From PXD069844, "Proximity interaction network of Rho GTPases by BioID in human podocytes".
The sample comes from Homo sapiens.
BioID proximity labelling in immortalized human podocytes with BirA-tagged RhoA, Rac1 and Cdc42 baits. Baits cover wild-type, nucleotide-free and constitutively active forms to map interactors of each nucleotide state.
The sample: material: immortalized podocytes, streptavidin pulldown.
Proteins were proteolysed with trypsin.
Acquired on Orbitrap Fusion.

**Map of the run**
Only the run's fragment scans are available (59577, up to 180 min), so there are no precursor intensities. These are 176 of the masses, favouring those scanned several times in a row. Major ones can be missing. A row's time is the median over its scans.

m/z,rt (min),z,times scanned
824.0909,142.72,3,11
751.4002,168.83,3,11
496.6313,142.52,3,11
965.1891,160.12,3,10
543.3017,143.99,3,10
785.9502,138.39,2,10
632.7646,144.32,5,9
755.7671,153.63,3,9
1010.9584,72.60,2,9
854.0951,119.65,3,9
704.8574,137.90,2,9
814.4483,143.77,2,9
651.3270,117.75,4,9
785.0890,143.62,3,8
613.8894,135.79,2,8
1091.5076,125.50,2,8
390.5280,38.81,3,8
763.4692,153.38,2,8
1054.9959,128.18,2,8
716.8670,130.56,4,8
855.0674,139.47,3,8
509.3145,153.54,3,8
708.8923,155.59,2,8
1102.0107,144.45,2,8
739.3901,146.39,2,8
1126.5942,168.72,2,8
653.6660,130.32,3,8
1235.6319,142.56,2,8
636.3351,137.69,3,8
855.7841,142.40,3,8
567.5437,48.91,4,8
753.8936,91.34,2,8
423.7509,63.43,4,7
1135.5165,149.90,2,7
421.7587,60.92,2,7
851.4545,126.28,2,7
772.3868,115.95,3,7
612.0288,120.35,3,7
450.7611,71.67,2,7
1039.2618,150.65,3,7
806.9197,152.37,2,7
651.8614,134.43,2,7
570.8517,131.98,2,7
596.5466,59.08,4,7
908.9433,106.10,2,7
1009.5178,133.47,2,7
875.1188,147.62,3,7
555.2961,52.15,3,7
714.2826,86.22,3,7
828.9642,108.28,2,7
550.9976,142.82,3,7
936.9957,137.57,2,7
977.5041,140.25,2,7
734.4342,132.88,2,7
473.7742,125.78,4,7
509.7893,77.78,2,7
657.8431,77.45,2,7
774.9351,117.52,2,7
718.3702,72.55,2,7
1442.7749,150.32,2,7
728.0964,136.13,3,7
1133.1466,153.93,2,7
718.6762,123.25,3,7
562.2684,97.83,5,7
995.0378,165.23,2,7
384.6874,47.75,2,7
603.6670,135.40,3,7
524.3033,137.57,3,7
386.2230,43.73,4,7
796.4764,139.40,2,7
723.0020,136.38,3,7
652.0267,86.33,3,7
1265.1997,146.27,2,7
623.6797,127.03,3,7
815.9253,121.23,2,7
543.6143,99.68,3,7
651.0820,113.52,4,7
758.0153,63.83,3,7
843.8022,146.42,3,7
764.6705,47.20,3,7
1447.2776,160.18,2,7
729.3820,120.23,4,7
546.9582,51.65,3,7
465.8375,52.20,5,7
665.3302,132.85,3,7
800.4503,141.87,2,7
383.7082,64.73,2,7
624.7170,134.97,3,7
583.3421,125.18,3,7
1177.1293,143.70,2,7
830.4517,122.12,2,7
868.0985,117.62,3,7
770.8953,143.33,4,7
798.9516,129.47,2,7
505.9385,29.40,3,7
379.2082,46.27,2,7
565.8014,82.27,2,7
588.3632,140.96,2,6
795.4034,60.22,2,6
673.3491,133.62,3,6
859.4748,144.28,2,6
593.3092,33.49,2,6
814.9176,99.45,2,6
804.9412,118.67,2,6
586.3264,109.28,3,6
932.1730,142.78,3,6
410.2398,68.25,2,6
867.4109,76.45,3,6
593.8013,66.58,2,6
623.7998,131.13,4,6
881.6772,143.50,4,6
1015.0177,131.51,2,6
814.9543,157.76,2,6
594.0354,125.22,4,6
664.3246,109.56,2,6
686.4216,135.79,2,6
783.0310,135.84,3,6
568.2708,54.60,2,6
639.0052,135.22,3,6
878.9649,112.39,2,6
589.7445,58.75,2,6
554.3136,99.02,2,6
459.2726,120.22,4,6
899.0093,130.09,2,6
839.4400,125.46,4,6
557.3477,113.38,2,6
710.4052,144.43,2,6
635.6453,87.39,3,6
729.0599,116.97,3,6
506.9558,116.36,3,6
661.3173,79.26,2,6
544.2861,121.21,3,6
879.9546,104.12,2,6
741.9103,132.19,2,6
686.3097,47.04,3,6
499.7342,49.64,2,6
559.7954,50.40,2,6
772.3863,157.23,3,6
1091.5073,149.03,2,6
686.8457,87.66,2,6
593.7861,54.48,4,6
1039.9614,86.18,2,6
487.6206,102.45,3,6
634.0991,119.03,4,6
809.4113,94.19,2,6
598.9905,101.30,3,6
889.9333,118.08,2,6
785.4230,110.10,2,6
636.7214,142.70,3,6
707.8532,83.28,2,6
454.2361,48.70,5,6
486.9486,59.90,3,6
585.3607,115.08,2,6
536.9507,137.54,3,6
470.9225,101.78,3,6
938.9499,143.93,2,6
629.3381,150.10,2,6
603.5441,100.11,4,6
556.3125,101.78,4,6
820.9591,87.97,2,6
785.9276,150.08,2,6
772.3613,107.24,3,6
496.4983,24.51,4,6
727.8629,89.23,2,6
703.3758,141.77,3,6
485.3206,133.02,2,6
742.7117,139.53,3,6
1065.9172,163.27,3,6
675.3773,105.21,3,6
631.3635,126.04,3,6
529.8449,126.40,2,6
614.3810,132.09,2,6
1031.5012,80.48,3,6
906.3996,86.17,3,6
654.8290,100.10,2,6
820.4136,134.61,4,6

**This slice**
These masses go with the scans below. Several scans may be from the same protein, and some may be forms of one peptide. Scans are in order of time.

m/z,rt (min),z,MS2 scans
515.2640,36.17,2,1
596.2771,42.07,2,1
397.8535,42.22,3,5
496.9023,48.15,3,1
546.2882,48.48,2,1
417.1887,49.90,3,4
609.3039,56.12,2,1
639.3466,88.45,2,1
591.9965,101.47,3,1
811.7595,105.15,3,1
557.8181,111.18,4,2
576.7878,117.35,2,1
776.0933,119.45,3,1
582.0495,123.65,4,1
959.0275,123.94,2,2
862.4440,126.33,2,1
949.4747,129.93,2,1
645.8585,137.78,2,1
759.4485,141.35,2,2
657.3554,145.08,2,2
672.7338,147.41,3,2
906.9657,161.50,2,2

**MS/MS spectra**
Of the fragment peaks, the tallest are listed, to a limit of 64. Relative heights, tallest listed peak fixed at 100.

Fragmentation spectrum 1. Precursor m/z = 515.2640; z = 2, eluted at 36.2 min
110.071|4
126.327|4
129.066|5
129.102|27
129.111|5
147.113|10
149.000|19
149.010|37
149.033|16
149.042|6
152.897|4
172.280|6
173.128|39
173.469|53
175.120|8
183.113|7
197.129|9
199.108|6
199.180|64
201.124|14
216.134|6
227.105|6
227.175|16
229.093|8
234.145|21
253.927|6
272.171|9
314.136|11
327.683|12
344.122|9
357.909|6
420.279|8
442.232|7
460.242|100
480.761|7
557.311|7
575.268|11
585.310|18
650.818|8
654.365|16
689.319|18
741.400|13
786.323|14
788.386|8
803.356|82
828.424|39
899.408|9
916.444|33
Identified fragments:
- 147.11: y1
- 234.15: y2
- 460.24: y4
- 575.27: y5
- 689.32: y6
- 803.36: y7
- 916.44: y8
- 227.18: b2
- 129.10: y1-H2O
- 216.13: y2-H2O
- 442.23: y4-H2O
- 786.32: y7-NH3
- 899.41: y8-NH3
- 199.18: a2
- 199.11: internal PE-CO
- 227.11: internal PE
- 229.09: internal NN
- 314.14: internal PES
- 344.12: internal NND
Match: ILNNDPESK
Match confidence: very strong, 99%
Source protein: Nik-related protein kinase (NRK, Q7Z2Y5)

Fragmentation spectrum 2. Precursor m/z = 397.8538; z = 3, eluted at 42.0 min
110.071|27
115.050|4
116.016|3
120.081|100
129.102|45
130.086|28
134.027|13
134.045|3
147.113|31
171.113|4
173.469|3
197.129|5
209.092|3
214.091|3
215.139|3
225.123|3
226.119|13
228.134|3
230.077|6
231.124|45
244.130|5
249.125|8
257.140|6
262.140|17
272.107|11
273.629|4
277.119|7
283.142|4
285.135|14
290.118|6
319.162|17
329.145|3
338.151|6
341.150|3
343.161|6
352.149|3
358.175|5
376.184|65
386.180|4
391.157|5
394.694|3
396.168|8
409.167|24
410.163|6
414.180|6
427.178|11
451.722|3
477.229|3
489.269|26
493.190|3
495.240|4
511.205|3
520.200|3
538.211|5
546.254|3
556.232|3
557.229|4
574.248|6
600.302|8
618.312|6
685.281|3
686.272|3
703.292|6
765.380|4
Identified fragments:
- 147.11: y1
- 262.14: y2
- 319.16: y3
- 376.18: y4
- 489.27: y5
- 618.31: y6
- 765.38: y7
- 451.72: y8++
- 290.12: b2
- 427.18: b3
- 214.09: b3++
- 574.25: b4
- 703.29: b5
- 352.15: b5++
- 129.10: y1-H2O
- 130.09: y1-NH3
- 244.13: y2-H2O
- 358.18: y4-H2O
- 600.30: y6-H2O
- 272.11: b2-H2O
- 409.17: b3-H2O
- 556.23: b4-H2O
- 685.28: b5-H2O
- 134.03: a1
- 546.25: a4
- 115.05: internal GG
- 171.11: internal LG
- 228.13: internal LGG
- 230.08: internal GGD
- 249.13: internal FE-CO
- 257.14: internal HF-CO
- 277.12: internal FE
- 285.14: internal HF
- 343.16: internal LGGD
- 396.17: internal HFE-H2O
- 414.18: internal HFE
- 110.07: Imm-H
- 120.08: Imm-F
Match: C(+58.01)KHFELGGDK
Match confidence: very strong, 99%
Source protein: Large ribosomal subunit protein eL42 (RPL36A, P83881) (or a close relative)

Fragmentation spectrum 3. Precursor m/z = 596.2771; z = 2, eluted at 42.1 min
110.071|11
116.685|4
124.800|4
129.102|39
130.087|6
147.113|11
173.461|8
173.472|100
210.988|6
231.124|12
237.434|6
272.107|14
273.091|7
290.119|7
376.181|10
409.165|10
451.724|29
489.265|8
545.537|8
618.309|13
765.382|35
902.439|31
The same neutral mass as scan 2, in a different charge state and at about the same time. The peaks in common include that scan's b2, y1, y4, y5, y6, y7 and y8++.
Identified fragments:
- 147.11: y1
- 376.18: y4
- 489.27: y5
- 618.31: y6
- 765.38: y7
- 902.44: y8
- 451.72: y8++
- 290.12: b2
- 129.10: y1-H2O
- 130.09: y1-NH3
- 272.11: b2-H2O
- 273.09: b2-NH3
- 409.17: b3-H2O
- 110.07: Imm-H
Match: C(+58.01)KHFELGGDK
Match confidence: very strong, 99%
Source protein: Large ribosomal subunit protein eL42 (RPL36A, P83881) (or a close relative)

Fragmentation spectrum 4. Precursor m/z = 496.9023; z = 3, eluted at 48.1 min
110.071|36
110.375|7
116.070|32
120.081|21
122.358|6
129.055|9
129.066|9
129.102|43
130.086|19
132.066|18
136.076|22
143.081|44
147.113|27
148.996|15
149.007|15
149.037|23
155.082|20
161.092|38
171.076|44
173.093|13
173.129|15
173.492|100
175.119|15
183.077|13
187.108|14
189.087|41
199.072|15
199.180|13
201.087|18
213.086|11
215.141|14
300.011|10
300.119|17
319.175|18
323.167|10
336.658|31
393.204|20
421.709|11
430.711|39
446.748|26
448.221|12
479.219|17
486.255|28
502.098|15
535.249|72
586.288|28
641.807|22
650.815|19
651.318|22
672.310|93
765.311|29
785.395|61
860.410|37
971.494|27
Identified fragments:
- 175.12: y1
- 319.18: y3
- 448.22: y4
- 535.25: y5
- 672.31: y6
- 336.66: y6++
- 785.40: y7
- 393.20: y7++
- 971.49: y9
- 486.26: y9++
- 586.29: y11++
- 650.82: y12++
- 189.09: b2
- 641.81: y12-H2O++
- 171.08: b2-H2O
- 300.12: b3-H2O
- 161.09: a2
- 173.09: internal EA-CO
- 183.08: internal EA-H2O
- 187.11: internal SV
- 201.09: internal EA
- 110.07: Imm-H
- 651.32: y12++ 13C
Match: STEAESVLHSEGSR
Match confidence: very strong, 99%
Source protein: Inactive tyrosine-protein kinase PEAK1 (PEAK1, Q9H792)

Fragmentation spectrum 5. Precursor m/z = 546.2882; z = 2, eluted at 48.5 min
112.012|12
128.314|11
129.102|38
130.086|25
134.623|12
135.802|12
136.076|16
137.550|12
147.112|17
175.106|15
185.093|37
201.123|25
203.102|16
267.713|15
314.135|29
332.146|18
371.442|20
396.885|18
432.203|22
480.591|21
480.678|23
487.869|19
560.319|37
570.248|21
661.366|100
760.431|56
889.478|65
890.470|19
Identified fragments:
- 560.32: y6
- 661.37: y7
- 760.43: y8
- 889.48: y9
- 203.10: b2
- 332.15: b3
- 185.09: b2-H2O
- 314.14: b3-H2O
- 175.11: a2
- 201.12: internal VT
Match: TTEVTGTGLGR
Match confidence: strong, 90%
Source protein: Protein ELYS (AHCTF1, Q8WYP5)

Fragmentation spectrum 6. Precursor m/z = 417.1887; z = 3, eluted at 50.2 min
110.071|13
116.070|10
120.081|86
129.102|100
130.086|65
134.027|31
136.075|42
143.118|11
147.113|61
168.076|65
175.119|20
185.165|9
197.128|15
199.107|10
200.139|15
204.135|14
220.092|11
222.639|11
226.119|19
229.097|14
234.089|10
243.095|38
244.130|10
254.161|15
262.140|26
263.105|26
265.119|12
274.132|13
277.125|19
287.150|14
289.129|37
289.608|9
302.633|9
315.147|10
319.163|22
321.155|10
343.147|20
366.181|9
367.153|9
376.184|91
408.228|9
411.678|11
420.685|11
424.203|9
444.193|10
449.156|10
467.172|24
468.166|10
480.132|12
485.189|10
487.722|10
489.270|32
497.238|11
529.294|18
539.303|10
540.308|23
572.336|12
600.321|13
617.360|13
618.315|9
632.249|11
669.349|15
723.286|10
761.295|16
Against scan 3, the neutral mass is about 58.00 Da heavier. Shared peaks include scan 3's y1, y4, y5 and y6.
Identified fragments:
- 147.11: y1
- 262.14: y2
- 319.16: y3
- 376.18: y4
- 489.27: y5
- 618.32: y6
- 485.19: b3
- 243.10: b3++
- 632.25: b4
- 761.30: b5
- 129.10: y1-H2O
- 130.09: y1-NH3
- 244.13: y2-H2O
- 467.17: b3-H2O
- 234.09: b3-H2O++
- 134.03: a1
- 110.07: Imm-H
- 120.08: Imm-F
Match: C(+58.01)K(+58.01)HFELGGDK
Match confidence: moderate, 75%
Other candidates: something unlisted, very weak, 25%
Source protein: Large ribosomal subunit protein eL42 (RPL36A, P83881) (or a close relative), if the peptide is right

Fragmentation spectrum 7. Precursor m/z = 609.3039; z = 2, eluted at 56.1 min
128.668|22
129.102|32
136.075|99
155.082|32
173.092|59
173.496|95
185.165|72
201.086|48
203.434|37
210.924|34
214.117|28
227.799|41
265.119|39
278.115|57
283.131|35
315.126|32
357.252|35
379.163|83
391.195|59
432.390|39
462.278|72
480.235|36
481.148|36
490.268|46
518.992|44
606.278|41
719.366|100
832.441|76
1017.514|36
Identified fragments:
- 606.28: y5
- 719.37: y6
- 832.44: y7
- 1017.51: y9
- 201.09: b2
- 315.13: b3
- 129.10: y1-H2O
- 173.09: a2
Match: AENALLQDSEK
Match confidence: very strong, 99%
Source protein: Inactive tyrosine-protein kinase PEAK1 (PEAK1, Q9H792)

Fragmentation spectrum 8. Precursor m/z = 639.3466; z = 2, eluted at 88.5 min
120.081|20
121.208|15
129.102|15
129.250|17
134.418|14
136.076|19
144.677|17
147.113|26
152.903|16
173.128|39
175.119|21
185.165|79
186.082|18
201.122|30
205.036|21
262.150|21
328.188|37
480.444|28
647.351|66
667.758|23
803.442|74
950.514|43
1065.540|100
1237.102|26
Identified fragments:
- 175.12: y1
- 262.15: y2
- 647.35: y6
- 803.44: y8
- 950.51: y9
- 1065.54: y10
- 328.19: b3
- 185.17: a2
- 120.08: Imm-F
Match: LVDFGVSAQVSR
Match confidence: very strong, 99%
Source protein: Nik-related protein kinase (NRK, Q7Z2Y5)

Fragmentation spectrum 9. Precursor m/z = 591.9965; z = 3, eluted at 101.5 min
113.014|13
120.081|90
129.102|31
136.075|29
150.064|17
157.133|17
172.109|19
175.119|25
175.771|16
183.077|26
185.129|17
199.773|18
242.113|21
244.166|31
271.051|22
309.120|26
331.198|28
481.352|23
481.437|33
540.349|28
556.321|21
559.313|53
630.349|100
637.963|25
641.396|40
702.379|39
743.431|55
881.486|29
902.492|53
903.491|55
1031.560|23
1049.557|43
Identified fragments:
- 244.17: y2
- 331.20: y3
- 559.31: y5
- 630.35: y6
- 743.43: y7
- 540.35: b6
- 641.40: b7
- 903.49: b9
- 1031.56: b10
- 129.10: y1-H2O
- 157.13: internal LA-CO
- 185.13: internal LA
- 120.08: Imm-F
Match: AGGKILTFDQLALDSPK
Match confidence: very strong, 99%
Source protein: Large ribosomal subunit protein eL18 (RPL18, Q07020)

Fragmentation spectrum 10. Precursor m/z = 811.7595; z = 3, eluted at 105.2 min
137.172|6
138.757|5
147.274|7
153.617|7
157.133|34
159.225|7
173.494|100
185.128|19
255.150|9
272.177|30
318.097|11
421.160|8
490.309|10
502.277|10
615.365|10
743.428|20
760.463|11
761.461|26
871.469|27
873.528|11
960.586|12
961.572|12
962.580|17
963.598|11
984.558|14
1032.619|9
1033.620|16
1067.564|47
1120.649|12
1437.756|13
Identified fragments:
- 502.28: y5
- 615.37: y6
- 743.43: y7
- 871.47: y8
- 984.56: y9
- 1067.56: y19++
- 272.18: a2
Match: WLPDREEPQVQALQQLQGAAR
Match confidence: strong, 90%
Source protein: Nik-related protein kinase (NRK, Q7Z2Y5)

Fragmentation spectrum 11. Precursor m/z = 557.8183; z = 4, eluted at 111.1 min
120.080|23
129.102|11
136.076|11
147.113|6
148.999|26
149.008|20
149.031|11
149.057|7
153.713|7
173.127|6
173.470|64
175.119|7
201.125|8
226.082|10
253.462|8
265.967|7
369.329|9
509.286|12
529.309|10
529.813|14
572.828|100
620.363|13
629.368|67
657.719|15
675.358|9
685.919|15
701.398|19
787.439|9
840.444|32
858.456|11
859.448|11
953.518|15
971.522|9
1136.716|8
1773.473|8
Identified fragments:
- 175.12: y1
- 701.40: y7
- 529.31: y10++
- 572.83: y11++
- 629.37: y12++
- 685.92: y13++
- 657.72: y18+++
- 858.46: b7
- 971.52: b8
- 620.36: y12-H2O++
- 509.29: b4-H2O
- 840.44: b7-H2O
- 953.52: b8-H2O
- 173.13: internal LS-CO
- 201.13: internal LS
- 120.08: Imm-F
Match: EQLRPSFLLSSLRPSLTGAR
Match confidence: strong, 90%
Source protein: Telomerase reverse transcriptase (TERT, O14746)

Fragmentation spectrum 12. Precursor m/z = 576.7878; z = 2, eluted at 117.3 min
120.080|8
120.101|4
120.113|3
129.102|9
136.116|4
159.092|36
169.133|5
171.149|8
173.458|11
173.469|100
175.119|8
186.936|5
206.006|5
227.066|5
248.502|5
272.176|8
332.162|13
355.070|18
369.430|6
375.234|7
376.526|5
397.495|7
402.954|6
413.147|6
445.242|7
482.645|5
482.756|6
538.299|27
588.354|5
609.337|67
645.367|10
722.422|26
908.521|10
Identified fragments:
- 175.12: y1
- 375.23: y3
- 538.30: y4
- 609.34: y5
- 722.42: y6
- 227.07: b2-H2O
- 413.15: b3-H2O
- 159.09: Imm-W
Match: EDWIAYISR
Match confidence: very strong, 99%
Source protein: Mitogen-activated protein kinase kinase kinase kinase 4 (MAP4K4, O95819)

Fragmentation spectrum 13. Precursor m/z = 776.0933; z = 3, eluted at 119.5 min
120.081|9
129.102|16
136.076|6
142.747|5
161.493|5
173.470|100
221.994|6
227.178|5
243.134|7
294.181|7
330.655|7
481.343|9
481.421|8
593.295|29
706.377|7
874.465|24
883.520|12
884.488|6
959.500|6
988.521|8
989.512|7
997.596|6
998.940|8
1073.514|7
Identified fragments:
- 294.18: y2
- 593.30: y5
- 706.38: y6
- 874.47: y8
- 988.52: y9
- 883.52: b9
- 129.10: y1-H2O
- 120.08: Imm-F
Match: KLPGTTLTALEAAANPALPSDFK
Match confidence: strong, 90%
Source protein: Telomerase reverse transcriptase (TERT, O14746)

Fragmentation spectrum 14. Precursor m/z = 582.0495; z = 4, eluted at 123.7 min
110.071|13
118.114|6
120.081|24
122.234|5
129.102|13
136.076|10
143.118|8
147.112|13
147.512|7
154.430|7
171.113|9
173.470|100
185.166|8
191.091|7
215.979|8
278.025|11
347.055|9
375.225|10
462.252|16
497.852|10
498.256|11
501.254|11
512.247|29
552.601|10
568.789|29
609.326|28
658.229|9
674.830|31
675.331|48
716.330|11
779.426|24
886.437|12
Identified fragments:
- 147.11: y1
- 375.23: y3
- 462.25: y4
- 609.33: y5
- 779.43: y7
- 716.33: b6
- 886.44: b8
- 512.25: b9++
- 568.79: b10++
- 674.83: b12++
- 129.10: y1-H2O
- 143.12: internal LG-CO
- 171.11: internal LG
- 110.07: Imm-H
- 120.08: Imm-F
- 675.33: b12++ 13C
Match: DREVTDLGHLPDPTGIFSLDK
Match confidence: very strong, 99%
Source protein: Nik-related protein kinase (NRK, Q7Z2Y5)

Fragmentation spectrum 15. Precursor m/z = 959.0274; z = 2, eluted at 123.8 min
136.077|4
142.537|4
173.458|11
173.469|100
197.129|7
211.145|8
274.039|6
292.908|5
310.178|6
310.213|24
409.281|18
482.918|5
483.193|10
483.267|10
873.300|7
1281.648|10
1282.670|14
Identified fragments:
- 310.18: y2
- 1281.65: y11
- 197.13: b2
- 310.21: b3
- 409.28: b4
- 136.08: Imm-Y
Match: VPIVINPNAYDNLAIYK
Match confidence: strong, 90%
Source protein: Inactive tyrosine-protein kinase PEAK1 (PEAK1, Q9H792)

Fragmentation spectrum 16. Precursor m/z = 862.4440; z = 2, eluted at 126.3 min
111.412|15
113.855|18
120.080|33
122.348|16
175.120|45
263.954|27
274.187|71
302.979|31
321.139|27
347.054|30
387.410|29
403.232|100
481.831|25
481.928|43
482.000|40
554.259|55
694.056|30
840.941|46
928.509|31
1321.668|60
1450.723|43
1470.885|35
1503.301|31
Identified fragments: no assignments
Match: no reliable match

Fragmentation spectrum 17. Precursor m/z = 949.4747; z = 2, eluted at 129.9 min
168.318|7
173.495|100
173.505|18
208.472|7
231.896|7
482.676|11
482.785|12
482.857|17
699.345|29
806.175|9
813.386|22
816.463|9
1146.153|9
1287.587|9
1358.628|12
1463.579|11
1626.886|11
Identified fragments:
- 699.35: y6
- 813.39: y7
- 1287.59: y11
- 1358.63: y12
Match: GLQQLASC(+58.01)LLNPNPSER
Match confidence: strong, 90%
Source protein: Inactive tyrosine-protein kinase PEAK1 (PEAK1, Q9H792)

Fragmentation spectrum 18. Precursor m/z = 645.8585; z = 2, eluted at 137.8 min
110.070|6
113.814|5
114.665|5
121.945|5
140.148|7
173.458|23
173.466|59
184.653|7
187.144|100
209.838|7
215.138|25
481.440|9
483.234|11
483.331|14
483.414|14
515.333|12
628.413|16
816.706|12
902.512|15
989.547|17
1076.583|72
Identified fragments:
- 515.33: y4
- 628.41: y5
- 902.51: y7
- 989.55: y8
- 1076.58: y9
- 215.14: b2
- 187.14: a2
Match: TLSSC(+58.01)LLNLIR
Match confidence: very strong, 99%
Source protein: Exocyst complex component 6 (EXOC6, Q8TAG9)

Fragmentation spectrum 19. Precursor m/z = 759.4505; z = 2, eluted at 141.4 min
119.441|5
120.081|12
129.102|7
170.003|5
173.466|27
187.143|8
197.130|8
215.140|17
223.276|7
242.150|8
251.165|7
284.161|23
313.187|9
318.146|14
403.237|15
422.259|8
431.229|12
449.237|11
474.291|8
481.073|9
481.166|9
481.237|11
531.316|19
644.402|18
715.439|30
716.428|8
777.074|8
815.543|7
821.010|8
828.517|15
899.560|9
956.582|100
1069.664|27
Identified fragments:
- 474.29: y4
- 531.32: y5
- 644.40: y6
- 715.44: y7
- 828.52: y8
- 899.56: y9
- 956.58: y10
- 1069.66: y11
- 215.14: b2
- 449.24: b4
- 129.10: y1-H2O
- 197.13: b2-H2O
- 284.16: b3-H2O
- 431.23: b4-H2O
- 187.14: a2
- 242.15: internal IGA
- 313.19: internal GAIA
- 120.08: Imm-F
Match: LTSFIGAIAIGDLVK
Match confidence: very strong, 99%
Source protein: T-complex protein 1 subunit beta (CCT2, P78371)

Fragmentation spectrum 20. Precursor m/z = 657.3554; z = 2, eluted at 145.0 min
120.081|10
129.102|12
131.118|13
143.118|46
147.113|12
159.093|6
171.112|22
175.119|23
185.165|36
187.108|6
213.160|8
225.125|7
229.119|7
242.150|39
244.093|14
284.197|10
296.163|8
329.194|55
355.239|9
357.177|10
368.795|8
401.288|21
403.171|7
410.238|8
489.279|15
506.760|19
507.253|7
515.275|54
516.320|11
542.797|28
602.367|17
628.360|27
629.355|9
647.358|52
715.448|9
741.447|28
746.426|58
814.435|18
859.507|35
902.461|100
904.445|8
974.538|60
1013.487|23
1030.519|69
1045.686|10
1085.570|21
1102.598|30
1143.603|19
Identified fragments:
- 175.12: y1
- 329.19: y3
- 515.28: y4
- 628.36: y5
- 741.45: y6
- 902.46: y7
- 1030.52: y8
- 1143.60: y9
- 171.11: b2
- 284.20: b3
- 1013.49: y8-NH3
- 507.25: y8-NH3++
- 143.12: a2
- 242.15: internal LQ
- 355.24: internal ILQ
- 159.09: Imm-W
Match: GILQC(+58.01)LLWGPR
Match confidence: very strong, 99%
Source protein: Inactive tyrosine-protein kinase PEAK1 (PEAK1, Q9H792)

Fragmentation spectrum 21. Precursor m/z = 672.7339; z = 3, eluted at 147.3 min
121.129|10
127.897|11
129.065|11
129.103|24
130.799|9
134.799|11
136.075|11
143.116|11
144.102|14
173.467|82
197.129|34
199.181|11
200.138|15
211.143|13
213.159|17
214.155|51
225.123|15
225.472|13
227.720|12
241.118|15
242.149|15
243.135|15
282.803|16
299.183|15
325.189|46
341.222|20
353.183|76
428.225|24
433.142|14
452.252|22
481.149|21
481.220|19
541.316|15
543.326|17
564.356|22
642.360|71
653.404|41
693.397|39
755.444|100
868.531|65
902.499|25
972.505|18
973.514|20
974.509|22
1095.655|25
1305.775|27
Identified fragments:
- 428.23: y4
- 541.32: y5
- 642.36: y6
- 755.44: y7
- 868.53: y8
- 1095.66: y10
- 1305.78: y12
- 653.40: y12++
- 242.15: b2
- 129.10: y1-H2O
- 225.12: b2-NH3
- 353.18: b3-NH3
- 452.25: b4-NH3
- 564.36: b5-H2O
- 693.40: b6-H2O
- 214.16: a2
- 211.14: internal PL
- 213.16: internal VL
- 243.14: internal LE
- 325.19: internal PLN
- 341.22: internal IQV
Match: QIQVLEPLNLLITISGHK
Match confidence: strong, 90%
Source protein: Nik-related protein kinase (NRK, Q7Z2Y5)

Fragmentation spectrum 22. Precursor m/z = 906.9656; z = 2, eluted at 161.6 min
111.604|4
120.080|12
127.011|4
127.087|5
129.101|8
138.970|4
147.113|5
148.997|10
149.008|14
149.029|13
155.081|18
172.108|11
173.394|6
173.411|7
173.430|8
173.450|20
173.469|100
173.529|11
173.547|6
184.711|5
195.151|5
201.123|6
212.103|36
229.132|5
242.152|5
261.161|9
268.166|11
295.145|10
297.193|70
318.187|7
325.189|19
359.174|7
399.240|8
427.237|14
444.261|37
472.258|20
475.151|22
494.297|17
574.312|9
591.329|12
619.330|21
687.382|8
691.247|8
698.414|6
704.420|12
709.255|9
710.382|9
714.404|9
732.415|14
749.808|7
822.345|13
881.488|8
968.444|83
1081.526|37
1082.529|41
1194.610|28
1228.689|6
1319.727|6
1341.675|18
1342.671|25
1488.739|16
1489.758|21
Identified fragments:
- 147.11: y1
- 494.30: y4
- 710.38: y6
- 968.44: y8
- 1081.53: y9
- 1194.61: y10
- 1341.68: y11
- 1488.74: y12
- 155.08: b2
- 212.10: b3
- 325.19: b4
- 472.26: b5
- 619.33: b6
- 732.42: b7
- 129.10: y1-H2O
- 714.40: b7-H2O
- 127.09: a2
- 297.19: a4
- 444.26: a5
- 591.33: a6
- 268.17: internal PGL
- 475.15: internal PC(+58.01)TD
- 709.26: internal PC(+58.01)TDSF
- 120.08: Imm-F
- 1082.53: y9 13C
- 1342.67: y11 13C
Match: GPGLFFILPC(+58.01)TDSFIK
Match confidence: very strong, 99%
Source protein: Stomatin (STOM, P27105)

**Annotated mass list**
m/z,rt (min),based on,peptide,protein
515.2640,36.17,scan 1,ILNNDPESK,NRK
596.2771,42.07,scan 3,C(+58.01)KHFELGGDK,RPL36A (or a close relative)
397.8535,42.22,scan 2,C(+58.01)KHFELGGDK,RPL36A (or a close relative)
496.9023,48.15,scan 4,STEAESVLHSEGSR,PEAK1
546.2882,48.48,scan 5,TTEVTGTGLGR,AHCTF1
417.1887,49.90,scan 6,C(+58.01)K(+58.01)HFELGGDK (uncertain),"RPL36A (or a close relative), if the peptide is right"
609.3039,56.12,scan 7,AENALLQDSEK,PEAK1
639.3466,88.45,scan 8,LVDFGVSAQVSR,NRK
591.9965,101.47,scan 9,AGGKILTFDQLALDSPK,RPL18
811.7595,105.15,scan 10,WLPDREEPQVQALQQLQGAAR,NRK
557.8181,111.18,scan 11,EQLRPSFLLSSLRPSLTGAR,TERT
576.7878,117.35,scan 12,EDWIAYISR,MAP4K4
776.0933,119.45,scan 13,KLPGTTLTALEAAANPALPSDFK,TERT
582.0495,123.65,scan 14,DREVTDLGHLPDPTGIFSLDK,NRK
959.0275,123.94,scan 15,VPIVINPNAYDNLAIYK,PEAK1
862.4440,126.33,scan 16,not assigned,-
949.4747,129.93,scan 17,GLQQLASC(+58.01)LLNPNPSER,PEAK1
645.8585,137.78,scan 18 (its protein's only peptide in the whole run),TLSSC(+58.01)LLNLIR,EXOC6 (rests on one peptide)
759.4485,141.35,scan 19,LTSFIGAIAIGDLVK,CCT2
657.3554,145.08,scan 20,GILQC(+58.01)LLWGPR,PEAK1
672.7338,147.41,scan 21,QIQVLEPLNLLITISGHK,NRK
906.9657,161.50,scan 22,GPGLFFILPC(+58.01)TDSFIK,STOM

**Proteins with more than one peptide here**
- Scans 1, 8, 10, 14 and 21: 5 peptides of Nik-related protein kinase (NRK, Q7Z2Y5). These scans cover residues 9-29, 193-204, 394-414, 1252-1269 and 1284-1292 of its 1582 residues.
- Scans 4, 7, 15, 17 and 20: 5 peptides of Inactive tyrosine-protein kinase PEAK1 (PEAK1, Q9H792). These scans cover residues 626-642, 902-915, 1020-1030, 1637-1653 and 1661-1671 of its 1746 residues.
- Scans 11 and 13: 2 peptides of Telomerase reverse transcriptase (TERT, O14746). These scans cover residues 339-358 and 1106-1128 of its 1132 residues.